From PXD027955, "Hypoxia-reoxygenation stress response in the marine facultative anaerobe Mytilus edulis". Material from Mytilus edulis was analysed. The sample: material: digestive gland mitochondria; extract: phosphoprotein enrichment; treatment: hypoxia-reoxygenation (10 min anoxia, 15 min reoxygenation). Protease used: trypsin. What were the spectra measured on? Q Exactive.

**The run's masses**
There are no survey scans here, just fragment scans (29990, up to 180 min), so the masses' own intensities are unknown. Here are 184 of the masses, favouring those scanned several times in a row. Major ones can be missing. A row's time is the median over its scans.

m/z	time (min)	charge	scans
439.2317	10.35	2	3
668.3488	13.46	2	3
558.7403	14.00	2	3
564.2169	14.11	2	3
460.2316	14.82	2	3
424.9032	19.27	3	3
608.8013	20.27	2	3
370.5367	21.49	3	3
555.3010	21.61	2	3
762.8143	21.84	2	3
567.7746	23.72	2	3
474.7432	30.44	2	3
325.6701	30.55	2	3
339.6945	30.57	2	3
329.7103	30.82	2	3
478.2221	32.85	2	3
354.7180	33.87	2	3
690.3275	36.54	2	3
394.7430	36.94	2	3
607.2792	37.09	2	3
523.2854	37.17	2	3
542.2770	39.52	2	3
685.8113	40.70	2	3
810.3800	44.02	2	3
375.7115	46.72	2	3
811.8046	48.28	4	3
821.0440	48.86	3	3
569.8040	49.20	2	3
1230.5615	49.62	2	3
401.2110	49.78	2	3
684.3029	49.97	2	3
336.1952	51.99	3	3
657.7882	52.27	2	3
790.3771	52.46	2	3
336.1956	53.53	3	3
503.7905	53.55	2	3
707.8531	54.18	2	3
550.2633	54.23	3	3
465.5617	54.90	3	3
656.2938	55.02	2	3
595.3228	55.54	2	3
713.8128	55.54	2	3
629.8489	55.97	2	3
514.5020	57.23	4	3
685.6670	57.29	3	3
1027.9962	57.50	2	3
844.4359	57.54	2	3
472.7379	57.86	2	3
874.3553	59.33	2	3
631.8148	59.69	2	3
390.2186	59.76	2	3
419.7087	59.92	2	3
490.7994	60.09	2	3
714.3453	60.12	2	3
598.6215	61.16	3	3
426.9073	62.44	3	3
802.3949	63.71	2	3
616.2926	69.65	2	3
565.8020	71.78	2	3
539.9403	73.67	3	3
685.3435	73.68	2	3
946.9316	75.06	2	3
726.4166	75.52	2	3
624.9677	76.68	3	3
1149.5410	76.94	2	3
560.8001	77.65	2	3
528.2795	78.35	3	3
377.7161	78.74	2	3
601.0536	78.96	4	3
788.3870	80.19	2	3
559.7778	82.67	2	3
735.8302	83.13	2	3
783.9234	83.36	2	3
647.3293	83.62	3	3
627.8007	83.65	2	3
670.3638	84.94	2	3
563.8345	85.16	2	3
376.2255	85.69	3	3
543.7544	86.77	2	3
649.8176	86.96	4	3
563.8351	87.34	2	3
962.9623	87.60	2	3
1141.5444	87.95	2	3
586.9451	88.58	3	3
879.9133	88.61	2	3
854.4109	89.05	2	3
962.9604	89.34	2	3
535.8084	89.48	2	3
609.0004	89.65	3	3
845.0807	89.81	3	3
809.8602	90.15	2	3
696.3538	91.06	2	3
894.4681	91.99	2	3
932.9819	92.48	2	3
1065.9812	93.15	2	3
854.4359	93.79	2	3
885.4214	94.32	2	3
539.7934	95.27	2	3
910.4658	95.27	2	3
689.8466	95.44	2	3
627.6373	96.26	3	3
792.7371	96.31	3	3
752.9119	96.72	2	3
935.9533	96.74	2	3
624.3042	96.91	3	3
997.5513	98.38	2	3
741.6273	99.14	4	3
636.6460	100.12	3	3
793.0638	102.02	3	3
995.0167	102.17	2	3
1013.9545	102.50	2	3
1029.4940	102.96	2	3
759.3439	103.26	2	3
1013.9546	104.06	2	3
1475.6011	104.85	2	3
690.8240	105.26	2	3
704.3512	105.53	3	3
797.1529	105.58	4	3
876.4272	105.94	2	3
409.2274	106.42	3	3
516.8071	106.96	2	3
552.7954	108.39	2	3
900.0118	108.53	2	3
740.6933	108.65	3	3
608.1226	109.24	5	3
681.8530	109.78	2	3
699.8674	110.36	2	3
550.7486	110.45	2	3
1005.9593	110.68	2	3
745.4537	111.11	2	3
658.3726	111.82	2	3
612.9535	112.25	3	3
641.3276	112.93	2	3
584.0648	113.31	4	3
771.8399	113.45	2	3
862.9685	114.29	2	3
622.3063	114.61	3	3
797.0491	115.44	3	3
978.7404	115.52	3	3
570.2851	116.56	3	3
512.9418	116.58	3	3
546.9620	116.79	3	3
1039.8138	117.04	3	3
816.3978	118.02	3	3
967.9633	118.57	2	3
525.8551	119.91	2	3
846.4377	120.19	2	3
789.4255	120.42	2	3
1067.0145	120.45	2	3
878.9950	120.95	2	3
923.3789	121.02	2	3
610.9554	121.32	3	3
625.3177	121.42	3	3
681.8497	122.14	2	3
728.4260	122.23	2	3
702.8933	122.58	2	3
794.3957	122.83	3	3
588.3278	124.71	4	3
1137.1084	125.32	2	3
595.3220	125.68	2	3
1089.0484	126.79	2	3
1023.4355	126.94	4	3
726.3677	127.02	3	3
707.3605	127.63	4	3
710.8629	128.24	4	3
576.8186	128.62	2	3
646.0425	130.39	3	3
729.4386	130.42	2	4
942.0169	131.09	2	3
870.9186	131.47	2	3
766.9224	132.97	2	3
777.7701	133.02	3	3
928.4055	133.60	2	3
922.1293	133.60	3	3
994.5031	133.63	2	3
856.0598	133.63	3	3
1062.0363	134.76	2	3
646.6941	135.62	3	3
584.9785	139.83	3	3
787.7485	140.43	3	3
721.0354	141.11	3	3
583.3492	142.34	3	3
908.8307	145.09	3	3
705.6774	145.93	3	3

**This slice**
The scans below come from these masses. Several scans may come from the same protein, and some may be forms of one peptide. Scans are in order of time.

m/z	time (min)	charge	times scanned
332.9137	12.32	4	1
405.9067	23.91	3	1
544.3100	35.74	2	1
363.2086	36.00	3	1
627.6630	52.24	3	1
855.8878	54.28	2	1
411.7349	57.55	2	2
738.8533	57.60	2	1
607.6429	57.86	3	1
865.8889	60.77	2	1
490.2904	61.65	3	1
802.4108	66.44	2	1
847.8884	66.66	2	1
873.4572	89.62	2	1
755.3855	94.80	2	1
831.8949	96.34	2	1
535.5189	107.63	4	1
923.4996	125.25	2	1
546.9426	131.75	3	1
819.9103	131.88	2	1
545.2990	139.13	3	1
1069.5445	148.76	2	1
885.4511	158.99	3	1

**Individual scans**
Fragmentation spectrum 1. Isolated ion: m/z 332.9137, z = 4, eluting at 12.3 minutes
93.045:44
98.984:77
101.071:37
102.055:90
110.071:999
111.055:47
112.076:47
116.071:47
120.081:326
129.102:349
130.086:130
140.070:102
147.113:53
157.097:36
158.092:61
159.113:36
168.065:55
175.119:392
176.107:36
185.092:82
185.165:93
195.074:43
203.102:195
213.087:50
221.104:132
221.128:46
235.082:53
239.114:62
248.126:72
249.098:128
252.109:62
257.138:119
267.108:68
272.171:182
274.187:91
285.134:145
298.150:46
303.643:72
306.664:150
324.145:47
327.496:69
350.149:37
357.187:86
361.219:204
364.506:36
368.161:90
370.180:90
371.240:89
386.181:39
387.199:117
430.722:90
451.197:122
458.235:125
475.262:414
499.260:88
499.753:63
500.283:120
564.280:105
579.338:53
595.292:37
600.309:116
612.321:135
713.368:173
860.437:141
Fragment matches:
175.119: y1
274.187: y2
361.219: y3
475.262: y4
612.321: y5
306.664: y5(2+)
713.368: y6
357.187: y6(2+)
860.437: y7
430.722: y7(2+)
203.102: b2
158.092: y1-17
458.235: y4-17
595.292: y5-17
298.150: y5-17(2+)
185.092: b2-18
451.197: b4-18
221.104: int. TH-18
239.114: int. TH
249.098: int. EH-18
252.109: int. HN
257.138: int. HF-28
267.108: int. EH
285.134: int. HF
386.181: int. HFT
102.055: immonium E
110.071: immonium H
120.081: immonium F
ID: TTEHFTHNSVR (99%)
From: Serine/threonine-protein phosphatase (MEDL_12477, A0A8S3QTT1)

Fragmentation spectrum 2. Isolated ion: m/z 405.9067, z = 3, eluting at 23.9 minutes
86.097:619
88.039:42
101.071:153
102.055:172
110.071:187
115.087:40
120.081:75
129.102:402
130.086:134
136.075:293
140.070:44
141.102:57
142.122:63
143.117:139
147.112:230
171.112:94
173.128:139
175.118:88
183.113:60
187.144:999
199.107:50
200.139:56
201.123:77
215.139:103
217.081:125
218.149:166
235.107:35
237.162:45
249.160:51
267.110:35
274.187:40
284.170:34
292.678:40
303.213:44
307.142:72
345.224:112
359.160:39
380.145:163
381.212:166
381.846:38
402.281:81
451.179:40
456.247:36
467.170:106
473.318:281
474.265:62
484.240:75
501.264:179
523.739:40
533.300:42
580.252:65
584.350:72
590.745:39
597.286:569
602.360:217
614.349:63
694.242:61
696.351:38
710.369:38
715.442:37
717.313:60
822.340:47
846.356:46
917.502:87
Fragment matches:
147.112: y1
303.213: y2
402.281: y3
473.318: y4
237.162: y4(2+)
602.360: y5
715.442: y6
917.502: y8
200.139: b2
501.264: b5
614.349: b6
129.102: y1-18
130.086: y1-17
584.350: y5-18
292.678: y5-18(2+)
183.113: b2-17
141.102: b3-18(2+)
484.240: b5-17
86.097: immonium L/I
88.039: immonium D
102.055: immonium E
ID: KAVSDLEAVRK (99%)
From: Endoplasmic reticulum transmembrane protein (MEDL_29477, A0A8S3S1G2)

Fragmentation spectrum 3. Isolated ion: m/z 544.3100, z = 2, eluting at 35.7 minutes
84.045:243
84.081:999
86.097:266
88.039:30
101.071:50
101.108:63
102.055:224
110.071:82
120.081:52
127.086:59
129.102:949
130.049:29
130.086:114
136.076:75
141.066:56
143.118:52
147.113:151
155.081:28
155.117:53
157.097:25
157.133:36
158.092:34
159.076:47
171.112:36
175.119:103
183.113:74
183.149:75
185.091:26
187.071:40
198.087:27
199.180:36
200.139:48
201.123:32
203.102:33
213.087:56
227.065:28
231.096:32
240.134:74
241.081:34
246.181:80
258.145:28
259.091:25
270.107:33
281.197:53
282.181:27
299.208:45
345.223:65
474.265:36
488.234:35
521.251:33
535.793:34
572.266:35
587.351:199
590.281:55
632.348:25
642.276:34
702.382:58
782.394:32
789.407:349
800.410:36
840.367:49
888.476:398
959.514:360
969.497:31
Relative to scan 2, this peptide measures about 128.09 Da lighter. The peaks in common include that scan's b2. Moved by the same mass: scan 2's y2 to 175.119 (y1 here), y4 to 345.223 (y3 here), y5 to 474.265 (y4 here), y6 to 587.351 (y5 here), y8 to 789.407 (y7 here).
Fragment matches:
175.119: y1
345.223: y3
474.265: y4
587.351: y5
702.382: y6
789.407: y7
888.476: y8
959.514: y9
200.139: b2
299.208: b3
158.092: y1-17
183.113: b2-17
281.197: b3-18
282.181: b3-17
101.108: a1
535.793: p-17(2+)
240.134: int. AVS-18
258.145: int. AVS
84.045: immonium E-18
84.081: immonium K-17
86.097: immonium L/I
88.039: immonium D
102.055: immonium E
ID: KAVSDLEAVR (99%)
From: Endoplasmic reticulum transmembrane protein (MEDL_29477, A0A8S3S1G2)

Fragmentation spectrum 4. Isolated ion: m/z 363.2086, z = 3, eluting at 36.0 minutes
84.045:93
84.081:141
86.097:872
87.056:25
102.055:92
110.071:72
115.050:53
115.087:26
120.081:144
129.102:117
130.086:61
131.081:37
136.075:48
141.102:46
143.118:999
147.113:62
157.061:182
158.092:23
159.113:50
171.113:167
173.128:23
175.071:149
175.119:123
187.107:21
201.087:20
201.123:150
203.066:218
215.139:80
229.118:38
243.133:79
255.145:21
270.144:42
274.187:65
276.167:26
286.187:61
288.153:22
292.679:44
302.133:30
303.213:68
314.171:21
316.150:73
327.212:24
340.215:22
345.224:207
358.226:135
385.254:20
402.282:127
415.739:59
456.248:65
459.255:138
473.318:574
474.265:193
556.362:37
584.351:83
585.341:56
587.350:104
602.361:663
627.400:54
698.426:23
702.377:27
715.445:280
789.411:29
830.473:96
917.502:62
Relative to scan 2, the neutral mass is about 128.09 Da lighter. The peaks in common include that scan's y1, y2, y3, y4, y5, y6 and y8.
Fragment matches:
147.113: y1
303.213: y2
402.282: y3
473.318: y4
602.361: y5
715.445: y6
358.226: y6(2+)
830.473: y7
415.739: y7(2+)
917.502: y8
459.255: y8(2+)
171.113: b2
129.102: y1-18
130.086: y1-17
286.187: y2-17
385.254: y3-17
584.351: y5-18
292.679: y5-18(2+)
143.118: a2
159.113: int. VS-28
175.071: int. SD-28
187.107: int. VS
201.087: int. EA
201.123: int. DL-28
203.066: int. SD
215.139: int. LE-28
229.118: int. DL
243.133: int. LE
302.133: int. VSD
314.171: int. LEA
316.150: int. SDL
327.212: int. AVR
84.045: immonium E-18
84.081: immonium K-17
86.097: immonium L/I
102.055: immonium E
ID: AVSDLEAVRK (99%)
From: Endoplasmic reticulum transmembrane protein (MEDL_29477, A0A8S3S1G2)

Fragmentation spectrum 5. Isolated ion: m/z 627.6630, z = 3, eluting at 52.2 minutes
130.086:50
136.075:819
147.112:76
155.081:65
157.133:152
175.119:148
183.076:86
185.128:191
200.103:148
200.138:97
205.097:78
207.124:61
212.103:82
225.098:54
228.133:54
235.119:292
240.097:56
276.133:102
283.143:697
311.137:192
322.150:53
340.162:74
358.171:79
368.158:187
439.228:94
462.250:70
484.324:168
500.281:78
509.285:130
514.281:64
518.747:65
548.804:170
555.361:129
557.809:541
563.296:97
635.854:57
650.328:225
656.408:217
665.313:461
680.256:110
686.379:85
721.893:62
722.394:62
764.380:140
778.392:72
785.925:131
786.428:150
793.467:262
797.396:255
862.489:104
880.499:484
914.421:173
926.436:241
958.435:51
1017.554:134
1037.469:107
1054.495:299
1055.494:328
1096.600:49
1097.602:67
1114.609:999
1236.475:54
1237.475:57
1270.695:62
Fragment matches:
175.119: y1
484.324: y4
555.361: y5
656.408: y6
793.467: y7
880.499: y8
1017.554: y9
509.285: y9(2+)
1114.609: y10
557.809: y10(2+)
1270.695: y12
635.854: y12(2+)
686.379: y13(2+)
721.893: y14(2+)
785.925: y16(2+)
311.137: b2
368.158: b3
862.489: y8-18
500.281: y9-18(2+)
1096.600: y10-18
548.804: y10-18(2+)
283.143: a2
340.162: a3
200.103: int. GAA
205.097: int. FG
207.124: int. PH-28
225.098: int. HS
235.119: int. PH
276.133: int. FGA
322.150: int. PHS
136.075: immonium Y
722.394: y14(2+) iso1
786.428: y16(2+) iso1
ID: YFGAATGVPHSHTAPLVR (99%)
From: RP-L18e (MEDL_7091, A0A8S3Q5A9)

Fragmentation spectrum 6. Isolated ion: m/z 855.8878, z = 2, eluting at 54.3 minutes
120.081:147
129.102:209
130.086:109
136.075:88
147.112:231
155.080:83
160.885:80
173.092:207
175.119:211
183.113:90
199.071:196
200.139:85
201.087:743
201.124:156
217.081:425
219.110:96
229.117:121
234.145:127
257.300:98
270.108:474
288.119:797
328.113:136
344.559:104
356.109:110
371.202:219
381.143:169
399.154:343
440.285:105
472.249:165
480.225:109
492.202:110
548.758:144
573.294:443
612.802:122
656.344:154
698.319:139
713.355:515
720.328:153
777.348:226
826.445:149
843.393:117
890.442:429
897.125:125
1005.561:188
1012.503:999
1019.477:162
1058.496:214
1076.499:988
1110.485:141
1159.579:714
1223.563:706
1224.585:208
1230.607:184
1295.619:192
Fragment matches:
147.112: y1
234.145: y2
371.202: y3
472.249: y4
573.294: y5
720.328: y6
777.348: y7
890.442: y8
1019.477: y9
1076.499: y10
1223.563: y11
201.087: b2
288.119: b3
129.102: y1-18
130.086: y1-17
713.355: y7-64
1012.503: y10-64
1058.496: y10-18
1230.607: y12-64
270.108: b3-18
399.154: b4-18
173.092: a2
199.071: int. ES-18
217.081: int. ES
219.110: int. AF
120.081: immonium F
ID: AESEAFGELGM[Oxidation]TTHSK (99%)
From: enoyl-CoA hydratase (MEDL_21747, A0A8S3RDS9)

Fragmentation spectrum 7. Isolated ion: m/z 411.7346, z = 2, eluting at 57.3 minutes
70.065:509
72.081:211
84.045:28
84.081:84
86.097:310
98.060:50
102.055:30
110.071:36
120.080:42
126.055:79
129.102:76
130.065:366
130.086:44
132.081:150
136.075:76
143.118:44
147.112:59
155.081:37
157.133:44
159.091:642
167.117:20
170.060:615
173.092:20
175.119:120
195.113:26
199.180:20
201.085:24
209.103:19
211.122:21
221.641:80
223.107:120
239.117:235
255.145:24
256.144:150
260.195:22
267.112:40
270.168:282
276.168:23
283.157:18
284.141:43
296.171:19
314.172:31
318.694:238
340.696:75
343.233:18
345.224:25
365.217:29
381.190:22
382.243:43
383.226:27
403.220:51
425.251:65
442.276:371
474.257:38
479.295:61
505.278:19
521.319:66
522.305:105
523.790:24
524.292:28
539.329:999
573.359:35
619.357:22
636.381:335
Fragment matches:
175.119: y1
345.224: y3
442.276: y4
221.641: y4(2+)
539.329: y5
270.168: y5(2+)
636.381: y6
318.694: y6(2+)
284.141: b2
381.190: b3
425.251: y4-17
522.305: y5-17
619.357: y6-17
256.144: a2
403.220: p-17(2+)
155.081: int. PG
167.117: int. PP-28
195.113: int. PP
365.217: int. PPGI
70.065: immonium P
86.097: immonium L/I
159.091: immonium W
ID: WPPPGIR (99%)
From: Cytochrome c oxidase subunit 3 (COIII, P41775)

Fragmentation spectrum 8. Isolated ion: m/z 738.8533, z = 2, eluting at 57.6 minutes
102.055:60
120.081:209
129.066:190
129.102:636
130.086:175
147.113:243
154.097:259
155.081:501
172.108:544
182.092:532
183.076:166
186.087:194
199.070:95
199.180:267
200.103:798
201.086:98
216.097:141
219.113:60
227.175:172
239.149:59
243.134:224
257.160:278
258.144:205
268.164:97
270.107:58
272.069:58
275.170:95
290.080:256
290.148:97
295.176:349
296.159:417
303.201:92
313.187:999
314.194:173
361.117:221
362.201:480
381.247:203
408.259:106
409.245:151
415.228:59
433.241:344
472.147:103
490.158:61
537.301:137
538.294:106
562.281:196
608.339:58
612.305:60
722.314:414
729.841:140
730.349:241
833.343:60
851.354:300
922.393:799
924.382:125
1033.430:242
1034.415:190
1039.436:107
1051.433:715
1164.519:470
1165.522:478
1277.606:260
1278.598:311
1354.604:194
Fragment matches:
147.113: y1
275.170: y2
362.201: y3
433.241: y4
562.281: y5
722.314: y6
851.354: y7
922.393: y8
1051.433: y9
1164.519: y10
1277.606: y11
200.103: b2
313.187: b3
129.102: y1-18
130.086: y1-17
257.160: y2-18
258.144: y2-17
415.228: y4-18
833.343: y7-18
1033.430: y9-18
1034.415: y9-17
182.092: b2-18
183.076: b2-17
295.176: b3-18
296.159: b3-17
408.259: b4-18
409.245: b4-17
537.301: b5-18
608.339: b6-18
172.108: a2
729.841: p-18(2+)
199.180: int. LL-28
201.086: int. EA
216.097: int. SQ
227.175: int. LL
243.134: int. LE
272.069: int. EC[Carbamidomethyl]-18
290.080: int. EC[Carbamidomethyl]
361.117: int. AEC[Carbamidomethyl]
490.158: int. EAEC[Carbamidomethyl]
102.055: immonium E
730.349: p-18(2+) iso1
1165.522: y10 iso1
1278.598: y11 iso1
ID: QALLEAEC[Carbamidomethyl]EASQK (99%)
From: Endoplasmic reticulum transmembrane protein (MEDL_29477, A0A8S3S1G2)

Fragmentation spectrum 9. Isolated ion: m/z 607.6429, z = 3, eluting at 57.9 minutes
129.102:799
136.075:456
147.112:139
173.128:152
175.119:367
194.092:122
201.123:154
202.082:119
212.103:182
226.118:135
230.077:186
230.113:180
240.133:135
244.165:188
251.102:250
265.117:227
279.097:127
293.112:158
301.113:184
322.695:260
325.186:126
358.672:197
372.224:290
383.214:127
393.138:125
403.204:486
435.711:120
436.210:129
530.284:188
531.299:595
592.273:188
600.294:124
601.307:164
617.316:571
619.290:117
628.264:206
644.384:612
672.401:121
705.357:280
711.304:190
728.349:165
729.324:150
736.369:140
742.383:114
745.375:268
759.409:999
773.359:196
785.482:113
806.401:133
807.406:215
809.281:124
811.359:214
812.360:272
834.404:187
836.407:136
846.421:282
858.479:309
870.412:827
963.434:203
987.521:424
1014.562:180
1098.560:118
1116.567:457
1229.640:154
Fragment matches:
175.119: y1
403.204: y3
531.299: y4
644.384: y5
322.695: y5(2+)
759.409: y6
858.479: y7
987.521: y8
1116.567: y9
1229.640: y10
592.273: b5
705.357: b6
834.404: b7
963.434: b8
742.383: y6-17
1098.560: y9-18
806.401: a7
301.113: int. NDA
393.138: int. YND
136.075: immonium Y
ID: KYNDALEEVDLKNNR (99%)
From: Endoplasmic reticulum transmembrane protein (MEDL_29477, A0A8S3S1G2)

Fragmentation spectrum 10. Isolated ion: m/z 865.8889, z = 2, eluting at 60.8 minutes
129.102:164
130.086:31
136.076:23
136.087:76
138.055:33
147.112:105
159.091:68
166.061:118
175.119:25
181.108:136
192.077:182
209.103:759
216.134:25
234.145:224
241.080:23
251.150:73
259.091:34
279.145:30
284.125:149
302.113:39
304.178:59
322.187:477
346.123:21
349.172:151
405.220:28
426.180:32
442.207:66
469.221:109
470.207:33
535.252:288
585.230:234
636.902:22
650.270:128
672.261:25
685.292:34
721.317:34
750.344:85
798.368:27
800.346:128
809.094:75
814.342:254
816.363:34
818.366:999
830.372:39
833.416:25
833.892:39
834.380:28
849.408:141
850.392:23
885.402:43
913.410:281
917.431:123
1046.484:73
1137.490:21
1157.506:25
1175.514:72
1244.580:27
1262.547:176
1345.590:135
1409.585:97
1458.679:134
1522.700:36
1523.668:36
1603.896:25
Fragment matches: no assignments
ID: unknown

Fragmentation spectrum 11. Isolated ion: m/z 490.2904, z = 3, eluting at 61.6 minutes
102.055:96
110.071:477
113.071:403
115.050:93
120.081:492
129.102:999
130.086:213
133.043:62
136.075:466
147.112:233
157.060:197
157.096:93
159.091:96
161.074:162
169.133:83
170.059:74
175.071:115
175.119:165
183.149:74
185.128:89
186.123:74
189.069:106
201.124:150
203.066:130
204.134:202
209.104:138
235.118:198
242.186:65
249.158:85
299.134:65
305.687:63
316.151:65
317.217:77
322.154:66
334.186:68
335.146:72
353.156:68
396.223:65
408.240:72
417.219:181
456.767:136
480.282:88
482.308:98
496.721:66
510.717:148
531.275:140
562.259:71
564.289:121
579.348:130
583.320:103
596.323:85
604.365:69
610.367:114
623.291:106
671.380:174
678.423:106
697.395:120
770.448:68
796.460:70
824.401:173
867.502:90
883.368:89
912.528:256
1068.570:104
Fragment matches:
147.112: y1
204.134: y2
317.217: y3
480.282: y4
579.348: y5
678.423: y6
408.240: y7(2+)
912.528: y8
456.767: y8(2+)
203.066: b2
316.151: b3
396.223: b7(2+)
129.102: y1-18
130.086: y1-17
186.123: y2-18
175.071: a2
334.186: int. PHV
110.071: immonium H
136.075: immonium Y
ID: SDILKPHVVYIGK (99%)
From: Thioredoxin domain-containing protein (MEDL_39395, A0A8S3T5W7)

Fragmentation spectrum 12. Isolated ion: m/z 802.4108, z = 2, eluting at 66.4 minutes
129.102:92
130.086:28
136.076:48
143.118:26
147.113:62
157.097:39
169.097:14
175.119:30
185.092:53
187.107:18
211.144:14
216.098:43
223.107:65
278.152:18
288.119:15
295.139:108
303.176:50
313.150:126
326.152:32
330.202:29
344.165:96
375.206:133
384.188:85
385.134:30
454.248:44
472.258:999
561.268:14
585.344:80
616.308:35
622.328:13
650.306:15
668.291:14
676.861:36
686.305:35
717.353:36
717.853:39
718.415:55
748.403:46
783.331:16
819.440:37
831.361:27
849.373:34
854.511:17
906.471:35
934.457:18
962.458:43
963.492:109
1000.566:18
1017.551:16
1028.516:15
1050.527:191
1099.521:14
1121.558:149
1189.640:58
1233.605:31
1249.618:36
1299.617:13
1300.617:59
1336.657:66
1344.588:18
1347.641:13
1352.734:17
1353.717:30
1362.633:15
Fragment matches:
147.113: y1
278.152: y2
375.206: y3
472.258: y4
585.344: y5
748.403: y6
819.440: y7
906.471: y8
963.492: y9
1050.527: y10
1121.558: y11
1249.618: y12
1336.657: y13
717.353: y14(2+)
129.102: y1-18
130.086: y1-17
454.248: y4-18
616.308: y12-18(2+)
143.118: a2
157.097: int. PS-28
169.097: int. AP
185.092: int. PS
211.144: int. LP
216.098: int. SQ
295.139: int. PSQ-18
313.150: int. PSQ
326.152: int. PPM
384.188: int. APSQ
136.076: immonium Y
717.853: y14(2+) iso1
ID: VAPSQASGSAYLPPMK (99%)
From: Uncharacterized protein (MEDL_6926, A0A8S3Q833)

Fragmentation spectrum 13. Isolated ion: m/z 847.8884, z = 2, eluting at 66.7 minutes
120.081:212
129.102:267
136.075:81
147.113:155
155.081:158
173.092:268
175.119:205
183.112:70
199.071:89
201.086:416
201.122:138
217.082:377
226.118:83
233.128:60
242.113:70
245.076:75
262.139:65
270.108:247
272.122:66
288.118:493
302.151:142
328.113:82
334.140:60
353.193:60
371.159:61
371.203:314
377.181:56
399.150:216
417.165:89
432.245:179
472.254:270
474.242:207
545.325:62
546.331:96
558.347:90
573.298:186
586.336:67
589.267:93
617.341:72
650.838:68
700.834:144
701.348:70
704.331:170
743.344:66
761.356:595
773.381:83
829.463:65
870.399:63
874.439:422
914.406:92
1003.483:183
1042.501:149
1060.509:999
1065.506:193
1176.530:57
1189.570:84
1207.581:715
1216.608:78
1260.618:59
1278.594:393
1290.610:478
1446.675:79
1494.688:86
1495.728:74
Relative to scan 6, this peptide measures about 16.00 Da lighter. Shared peaks include that scan's b2, b3, y1, y3, y4 and y5. Moved by the same mass: scan 6's y6 to 704.331, y7 to 761.356, y8 to 874.439, y9 to 1003.483, y10 to 1060.509.
Fragment matches:
147.113: y1
371.203: y3
472.254: y4
573.298: y5
704.331: y6
761.356: y7
874.439: y8
1003.483: y9
1060.509: y10
1207.581: y11
1278.594: y12
1494.688: y14
201.086: b2
288.118: b3
417.165: b4
129.102: y1-18
353.193: y3-18
743.344: y7-18
1042.501: y10-18
1189.570: y11-18
1260.618: y12-18
270.108: b3-18
399.150: b4-18
173.092: a2
199.071: int. ES-18
217.082: int. ES
302.151: int. LGM
334.140: int. FGE
120.081: immonium F
ID: AESEAFGELGMTTHSK (99%)
From: enoyl-CoA hydratase (MEDL_21747, A0A8S3RDS9)

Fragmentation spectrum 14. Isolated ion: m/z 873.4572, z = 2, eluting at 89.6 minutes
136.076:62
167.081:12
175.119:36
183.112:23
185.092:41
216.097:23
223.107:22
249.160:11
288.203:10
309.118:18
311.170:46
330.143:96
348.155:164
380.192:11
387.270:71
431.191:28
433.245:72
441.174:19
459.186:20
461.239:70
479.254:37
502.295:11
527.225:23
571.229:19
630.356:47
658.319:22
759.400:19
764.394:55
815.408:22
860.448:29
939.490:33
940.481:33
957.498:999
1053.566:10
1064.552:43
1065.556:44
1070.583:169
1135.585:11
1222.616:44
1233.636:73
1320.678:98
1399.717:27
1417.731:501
Fragment matches:
175.119: y1
288.203: y2
387.270: y3
502.295: y4
630.356: y5
759.400: y6
860.448: y7
957.498: y8
479.254: y8(2+)
1070.583: y9
1233.636: y10
1320.678: y11
1417.731: y12
939.490: y8-18
940.481: y8-17
1053.566: y9-17
1399.717: y12-18
764.394: y13-18(2+)
183.112: b2-18
311.170: b3-18
658.319: b6-18
167.081: int. PS-18
185.092: int. PS
216.097: int. SQ
330.143: int. PSY-18
348.155: int. PSY
461.239: int. PSYI
136.076: immonium Y
ID: ISQPSYIPTEQDVLR (99%)
From: Guanine nucleotide-binding protein G(i) subunit alpha (MEDL_25129, A0A8S3RSG3)

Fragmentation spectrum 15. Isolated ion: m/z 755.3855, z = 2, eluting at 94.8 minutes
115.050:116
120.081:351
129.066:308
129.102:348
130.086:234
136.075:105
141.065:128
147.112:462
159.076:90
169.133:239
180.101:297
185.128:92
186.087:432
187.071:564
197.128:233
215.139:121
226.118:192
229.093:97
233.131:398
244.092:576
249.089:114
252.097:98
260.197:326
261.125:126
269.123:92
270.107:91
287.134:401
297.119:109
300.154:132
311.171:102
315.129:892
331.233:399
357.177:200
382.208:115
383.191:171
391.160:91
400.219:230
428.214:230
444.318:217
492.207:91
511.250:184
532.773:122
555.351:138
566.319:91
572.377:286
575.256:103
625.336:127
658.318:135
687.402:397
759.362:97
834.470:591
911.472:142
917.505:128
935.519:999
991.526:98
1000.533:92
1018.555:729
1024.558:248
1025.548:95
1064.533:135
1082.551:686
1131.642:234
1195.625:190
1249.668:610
Fragment matches:
147.112: y1
260.197: y2
331.233: y3
444.318: y4
572.377: y5
687.402: y6
834.470: y7
935.519: y8
1082.551: y9
129.066: b2
186.087: b3
315.129: b4
428.214: b5
129.102: y1-18
130.086: y1-17
555.351: y5-17
917.505: y8-18
1018.555: y9-64
1064.533: y9-18
532.773: y9-18(2+)
1131.642: y10-64
297.119: b4-18
511.250: b6-64
759.362: b8-64
287.134: a4
400.219: a5
115.050: int. GG
159.076: int. GE-28
185.128: int. LA
187.071: int. GE
233.131: int. IM[Oxidation]-28
244.092: int. DQ
249.089: int. M[Oxidation]T
261.125: int. IM[Oxidation]
300.154: int. GEI
357.177: int. DQL
391.160: int. FDQ
492.207: int. TFDQ
120.081: immonium F
ID: AGGEIM[Oxidation]TFDQLALK (99%)
From: RP-L18e (MEDL_7091, A0A8S3Q5A9)

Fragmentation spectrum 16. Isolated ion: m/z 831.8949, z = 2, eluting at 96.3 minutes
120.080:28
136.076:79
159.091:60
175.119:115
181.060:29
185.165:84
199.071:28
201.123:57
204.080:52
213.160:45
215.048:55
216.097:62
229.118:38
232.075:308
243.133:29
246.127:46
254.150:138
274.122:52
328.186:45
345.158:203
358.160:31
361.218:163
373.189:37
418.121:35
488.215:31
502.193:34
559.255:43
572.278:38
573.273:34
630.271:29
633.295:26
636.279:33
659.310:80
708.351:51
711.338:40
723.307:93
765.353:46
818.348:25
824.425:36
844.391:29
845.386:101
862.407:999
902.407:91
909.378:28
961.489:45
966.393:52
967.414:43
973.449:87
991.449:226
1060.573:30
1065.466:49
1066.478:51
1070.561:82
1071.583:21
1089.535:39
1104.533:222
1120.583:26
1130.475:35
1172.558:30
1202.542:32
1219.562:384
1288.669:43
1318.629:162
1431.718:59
Fragment matches:
175.119: y1
361.218: y3
765.353: y7
862.407: y8
991.449: y9
1104.533: y10
1219.562: y11
1318.629: y12
1431.718: y13
232.075: b2
345.158: b3
559.255: b5
844.391: y8-18
845.386: y8-17
1202.542: y11-17
204.080: a2
185.165: int. LV-28
201.123: int. DL-28
213.160: int. LV
229.118: int. DL
243.133: int. LE
246.127: int. C[Carbamidomethyl]L-28
274.122: int. C[Carbamidomethyl]L
328.186: int. LVD
358.160: int. DLE
373.189: int. C[Carbamidomethyl]LV
488.215: int. C[Carbamidomethyl]LVD
502.193: int. PGTMD
ID: AC[Carbamidomethyl]LVDLEPGTMDSVR (99%)
From: Tubulin beta chain (MEDL_7407, A0A8S3QAI2)

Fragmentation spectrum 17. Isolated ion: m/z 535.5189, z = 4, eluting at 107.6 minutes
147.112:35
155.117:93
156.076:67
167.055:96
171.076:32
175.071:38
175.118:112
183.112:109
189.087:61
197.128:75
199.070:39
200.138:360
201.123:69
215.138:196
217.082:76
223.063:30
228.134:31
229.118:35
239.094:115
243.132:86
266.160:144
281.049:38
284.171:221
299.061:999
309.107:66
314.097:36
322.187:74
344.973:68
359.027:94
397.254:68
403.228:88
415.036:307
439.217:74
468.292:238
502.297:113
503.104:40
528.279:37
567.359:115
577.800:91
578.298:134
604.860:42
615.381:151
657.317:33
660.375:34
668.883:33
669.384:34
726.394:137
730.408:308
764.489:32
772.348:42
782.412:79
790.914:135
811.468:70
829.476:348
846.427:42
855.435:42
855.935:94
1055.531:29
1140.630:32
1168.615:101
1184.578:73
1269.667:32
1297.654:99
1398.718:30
Fragment matches:
147.112: y1
284.171: y2
397.254: y3
468.292: y4
567.359: y5
668.883: y11(2+)
726.394: y12(2+)
790.914: y13(2+)
855.435: y14(2+)
228.134: b2
266.160: y2-18
846.427: y14-18(2+)
200.138: a2
322.187: int. ALH
528.279: int. EIRE
ID: NLDSEEDEIREELVALHK (99%)
From: Thioredoxin domain-containing protein (MEDL_39395, A0A8S3T5W7)
Probable co-eluting peptide: EIVDLVLDR/2 at m/z 536.31, with y1 175.118, b2 243.132, y3 403.228, y4 502.297, y5 615.381, b6 669.384, y6 730.408, y7 829.476

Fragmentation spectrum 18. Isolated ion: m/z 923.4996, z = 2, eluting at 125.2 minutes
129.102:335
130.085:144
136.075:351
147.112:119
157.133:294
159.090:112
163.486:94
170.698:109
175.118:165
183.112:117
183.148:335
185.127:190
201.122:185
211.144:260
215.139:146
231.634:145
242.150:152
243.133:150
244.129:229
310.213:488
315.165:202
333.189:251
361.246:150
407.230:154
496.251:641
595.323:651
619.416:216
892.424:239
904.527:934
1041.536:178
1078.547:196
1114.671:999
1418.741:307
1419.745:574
Fragment matches:
147.112: y1
333.189: y2
496.251: y3
595.323: y4
904.527: y7
1114.671: y9
1418.741: y12
185.127: b2
129.102: y1-18
130.085: y1-17
157.133: a2
183.112: int. LS-18
183.148: int. PL-28
201.122: int. LS
211.144: int. PL
244.129: int. SGV
310.213: int. PLV
619.416: int. PLPLVV
136.075: immonium Y
159.090: immonium W
ID: ALSGVGSC[Carbamidomethyl]PLPLVVYWK (99%)
From: FCHO (MEDL_32047, A0A8S3SC50)

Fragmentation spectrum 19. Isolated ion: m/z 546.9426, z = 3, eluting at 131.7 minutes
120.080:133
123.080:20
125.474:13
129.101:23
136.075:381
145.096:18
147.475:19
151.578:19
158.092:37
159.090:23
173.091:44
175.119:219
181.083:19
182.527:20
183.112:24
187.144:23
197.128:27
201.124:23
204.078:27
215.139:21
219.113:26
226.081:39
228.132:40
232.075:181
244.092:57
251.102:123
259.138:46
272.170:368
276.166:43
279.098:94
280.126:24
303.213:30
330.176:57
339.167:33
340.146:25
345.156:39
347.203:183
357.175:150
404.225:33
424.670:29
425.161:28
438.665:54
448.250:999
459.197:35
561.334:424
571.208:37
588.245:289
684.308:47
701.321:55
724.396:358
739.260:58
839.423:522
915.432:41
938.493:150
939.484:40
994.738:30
Fragment matches:
175.119: y1
276.166: y2
347.203: y3
448.250: y4
561.334: y5
724.396: y6
839.423: y7
938.493: y8
232.075: b2
345.156: b3
459.197: b4
588.245: b5
701.321: b6
158.092: y1-17
259.138: y2-17
330.176: y3-17
684.308: b6-17
204.078: a2
145.096: int. TA-28
173.091: int. TA
187.144: int. IT-28
197.128: int. IT-18
215.139: int. IT
226.081: int. NE-18
228.132: int. LN
244.092: int. NE
251.102: int. DY-28
279.098: int. DY
339.167: int. LNE-18
357.175: int. LNE
136.075: immonium Y
ID: AC[Carbamidomethyl]LNELVDYITATR (99%)
From: Serine/threonine protein phosphatase 2A regulatory subunit (MEDL_34113, A0A8S3SV87)

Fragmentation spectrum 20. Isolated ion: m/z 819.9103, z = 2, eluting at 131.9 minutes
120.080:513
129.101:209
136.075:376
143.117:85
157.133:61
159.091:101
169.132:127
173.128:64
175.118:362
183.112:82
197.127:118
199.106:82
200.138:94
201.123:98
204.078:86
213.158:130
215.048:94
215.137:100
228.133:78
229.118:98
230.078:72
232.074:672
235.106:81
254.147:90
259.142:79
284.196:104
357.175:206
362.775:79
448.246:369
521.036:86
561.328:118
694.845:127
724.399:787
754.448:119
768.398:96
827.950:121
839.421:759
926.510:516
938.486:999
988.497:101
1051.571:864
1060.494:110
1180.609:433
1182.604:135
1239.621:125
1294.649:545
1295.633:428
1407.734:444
The same neutral mass as scan 19, in a different charge state and at about the same time. Shared peaks include that scan's b2, y1, y4, y5, y6, y7 and y8.
Fragment matches:
175.118: y1
448.246: y4
561.328: y5
724.399: y6
839.421: y7
938.486: y8
1051.571: y9
1180.609: y10
1294.649: y11
1407.734: y12
232.074: b2
259.142: y2-17
204.078: a2
197.127: int. IT-18
200.138: int. LN-28
213.158: int. LV
215.137: int. IT
228.133: int. LN
357.175: int. LNE
136.075: immonium Y
ID: AC[Carbamidomethyl]LNELVDYITATR (99%)
From: Serine/threonine protein phosphatase 2A regulatory subunit (MEDL_34113, A0A8S3SV87)

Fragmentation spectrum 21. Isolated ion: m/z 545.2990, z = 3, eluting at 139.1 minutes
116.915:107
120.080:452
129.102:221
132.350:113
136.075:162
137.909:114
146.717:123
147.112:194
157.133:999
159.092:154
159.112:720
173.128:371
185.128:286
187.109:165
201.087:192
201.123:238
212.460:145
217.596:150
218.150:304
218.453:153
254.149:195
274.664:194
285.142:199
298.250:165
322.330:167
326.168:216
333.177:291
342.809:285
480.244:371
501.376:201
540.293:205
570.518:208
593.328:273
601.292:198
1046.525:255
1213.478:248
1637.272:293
Fragment matches:
147.112: y1
218.150: y2
333.177: y3
480.244: y4
593.328: y5
185.128: b2
129.102: y1-18
201.123: y2-17
254.149: b3-18
157.133: a2
120.080: immonium F
ID: ALSVAELTQQIFDAK (90%)
From: Tubulin beta chain (MEDL_7407, A0A8S3QAI2)

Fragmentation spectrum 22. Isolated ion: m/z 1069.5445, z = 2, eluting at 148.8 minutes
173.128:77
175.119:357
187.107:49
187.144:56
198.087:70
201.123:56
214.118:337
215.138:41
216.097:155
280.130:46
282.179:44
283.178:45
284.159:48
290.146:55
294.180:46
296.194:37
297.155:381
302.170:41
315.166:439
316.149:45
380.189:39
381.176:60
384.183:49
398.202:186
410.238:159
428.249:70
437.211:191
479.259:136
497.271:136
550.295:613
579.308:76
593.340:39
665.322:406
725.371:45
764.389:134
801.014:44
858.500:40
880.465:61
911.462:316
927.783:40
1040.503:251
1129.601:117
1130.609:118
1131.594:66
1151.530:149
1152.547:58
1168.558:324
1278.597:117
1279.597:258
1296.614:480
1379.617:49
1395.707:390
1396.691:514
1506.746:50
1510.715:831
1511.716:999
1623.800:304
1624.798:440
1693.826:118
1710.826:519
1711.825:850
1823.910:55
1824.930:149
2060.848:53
Fragment matches:
175.119: y1
290.146: y2
437.211: y3
550.295: y4
665.322: y5
764.389: y6
911.462: y7
1040.503: y8
1168.558: y9
1296.614: y10
1510.715: y12
1623.800: y13
1710.826: y14
1823.910: y15
214.118: b2
315.166: b3
428.249: b4
1151.530: y9-17
1278.597: y10-18
1279.597: y10-17
297.155: b3-18
410.238: b4-18
497.271: b5-18
173.128: int. LS-28
187.144: int. TL-28
198.087: int. NT-18
201.123: int. LS
215.138: int. TL
216.097: int. NT
284.159: int. TLS-18
302.170: int. TLS
316.149: int. SID
1511.716: y12 iso1
1624.798: y13 iso1
1711.825: y14 iso1
ID: VNTLSIDVQQEFVDLFDR (99%)
From: enoyl-CoA hydratase (MEDL_21747, A0A8S3RDS9)

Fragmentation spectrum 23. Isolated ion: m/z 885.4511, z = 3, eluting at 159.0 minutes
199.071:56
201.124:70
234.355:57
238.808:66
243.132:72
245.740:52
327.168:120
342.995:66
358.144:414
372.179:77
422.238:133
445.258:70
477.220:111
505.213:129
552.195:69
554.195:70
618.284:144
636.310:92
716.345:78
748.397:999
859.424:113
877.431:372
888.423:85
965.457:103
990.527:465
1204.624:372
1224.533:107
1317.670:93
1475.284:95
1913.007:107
Fragment matches:
422.238: y3
748.397: y6
877.431: y7
990.527: y8
1204.624: y10
636.310: b5
965.457: b8
859.424: y7-18
1913.007: y16-18
358.144: b3-18
505.213: b4-18
618.284: b5-18
201.124: a2
243.132: int. EI
327.168: int. PTQ
ID: EVM[Oxidation]FLSEIEEILDVIEPTQFQK via the M+1 peak (90%)
From: Serine/threonine protein phosphatase 2A regulatory subunit (MEDL_34113, A0A8S3SV87)

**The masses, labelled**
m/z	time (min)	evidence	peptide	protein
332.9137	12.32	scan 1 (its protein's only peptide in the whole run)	TTEHFTHNSVR	Serine/threonine-protein phosphatase (A0A8S3QTT1) (rests on one peptide)
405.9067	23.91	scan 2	KAVSDLEAVRK	Endoplasmic reticulum transmembrane protein (A0A8S3S1G2)
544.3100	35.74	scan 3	KAVSDLEAVR	Endoplasmic reticulum transmembrane protein (A0A8S3S1G2)
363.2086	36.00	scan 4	AVSDLEAVRK	Endoplasmic reticulum transmembrane protein (A0A8S3S1G2)
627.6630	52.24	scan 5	YFGAATGVPHSHTAPLVR	RP-L18e (A0A8S3Q5A9)
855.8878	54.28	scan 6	AESEAFGELGM[Oxidation]TTHSK	enoyl-CoA hydratase (A0A8S3RDS9)
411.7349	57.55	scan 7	WPPPGIR	COIII
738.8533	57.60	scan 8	QALLEAEC[Carbamidomethyl]EASQK	Endoplasmic reticulum transmembrane protein (A0A8S3S1G2)
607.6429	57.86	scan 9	KYNDALEEVDLKNNR	Endoplasmic reticulum transmembrane protein (A0A8S3S1G2)
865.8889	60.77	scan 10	unknown	-
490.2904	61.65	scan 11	SDILKPHVVYIGK	Thioredoxin domain-containing protein (A0A8S3T5W7)
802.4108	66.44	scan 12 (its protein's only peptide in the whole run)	VAPSQASGSAYLPPMK	Uncharacterized protein (A0A8S3Q833) (rests on one peptide)
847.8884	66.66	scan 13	AESEAFGELGMTTHSK	enoyl-CoA hydratase (A0A8S3RDS9)
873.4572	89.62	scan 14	ISQPSYIPTEQDVLR	Guanine nucleotide-binding protein G(i) subunit alpha (A0A8S3RSG3)
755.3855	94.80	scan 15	AGGEIM[Oxidation]TFDQLALK	RP-L18e (A0A8S3Q5A9)
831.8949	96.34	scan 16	AC[Carbamidomethyl]LVDLEPGTMDSVR	Tubulin beta chain (A0A8S3QAI2)
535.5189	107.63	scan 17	NLDSEEDEIREELVALHK	Thioredoxin domain-containing protein (A0A8S3T5W7)
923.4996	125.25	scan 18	ALSGVGSC[Carbamidomethyl]PLPLVVYWK	FCHO (A0A8S3SC50)
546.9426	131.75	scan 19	AC[Carbamidomethyl]LNELVDYITATR	Serine/threonine protein phosphatase 2A regulatory subunit (A0A8S3SV87)
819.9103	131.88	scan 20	AC[Carbamidomethyl]LNELVDYITATR	Serine/threonine protein phosphatase 2A regulatory subunit (A0A8S3SV87)
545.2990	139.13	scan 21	ALSVAELTQQIFDAK	Tubulin beta chain (A0A8S3QAI2)
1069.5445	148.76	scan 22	VNTLSIDVQQEFVDLFDR	enoyl-CoA hydratase (A0A8S3RDS9)
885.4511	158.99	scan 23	EVM[Oxidation]FLSEIEEILDVIEPTQFQK via the M+1 peak	Serine/threonine protein phosphatase 2A regulatory subunit (A0A8S3SV87)

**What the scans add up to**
- Scans 2, 3, 4, 8 and 9: 5 peptides of Endoplasmic reticulum transmembrane protein (MEDL_29477, A0A8S3S1G2). These scans cover residues 53-67, 107-119 and 174-184 of its 215 residues.
- Scans 5 and 15: 2 peptides of RP-L18e (MEDL_7091, A0A8S3Q5A9). These scans cover residues 116-129 and 151-168 of its 188 residues.
- Scans 6, 13 and 22: 2 peptides of enoyl-CoA hydratase (MEDL_21747, A0A8S3RDS9). These scans cover residues 60-77 and 323-338 of its 722 residues.
- Scans 11 and 17: 2 peptides of Thioredoxin domain-containing protein (MEDL_39395, A0A8S3T5W7). These scans cover residues 577-589 and 790-807 of its 864 residues.
- Scans 16 and 21: 2 peptides of Tubulin beta chain (MEDL_7407, A0A8S3QAI2). These scans cover residues 63-77 and 283-297 of its 449 residues.
- Scans 19, 20 and 23: 2 peptides of Serine/threonine protein phosphatase 2A regulatory subunit (MEDL_34113, A0A8S3SV87). These scans cover residues 87-100 and 314-335 of its 459 residues.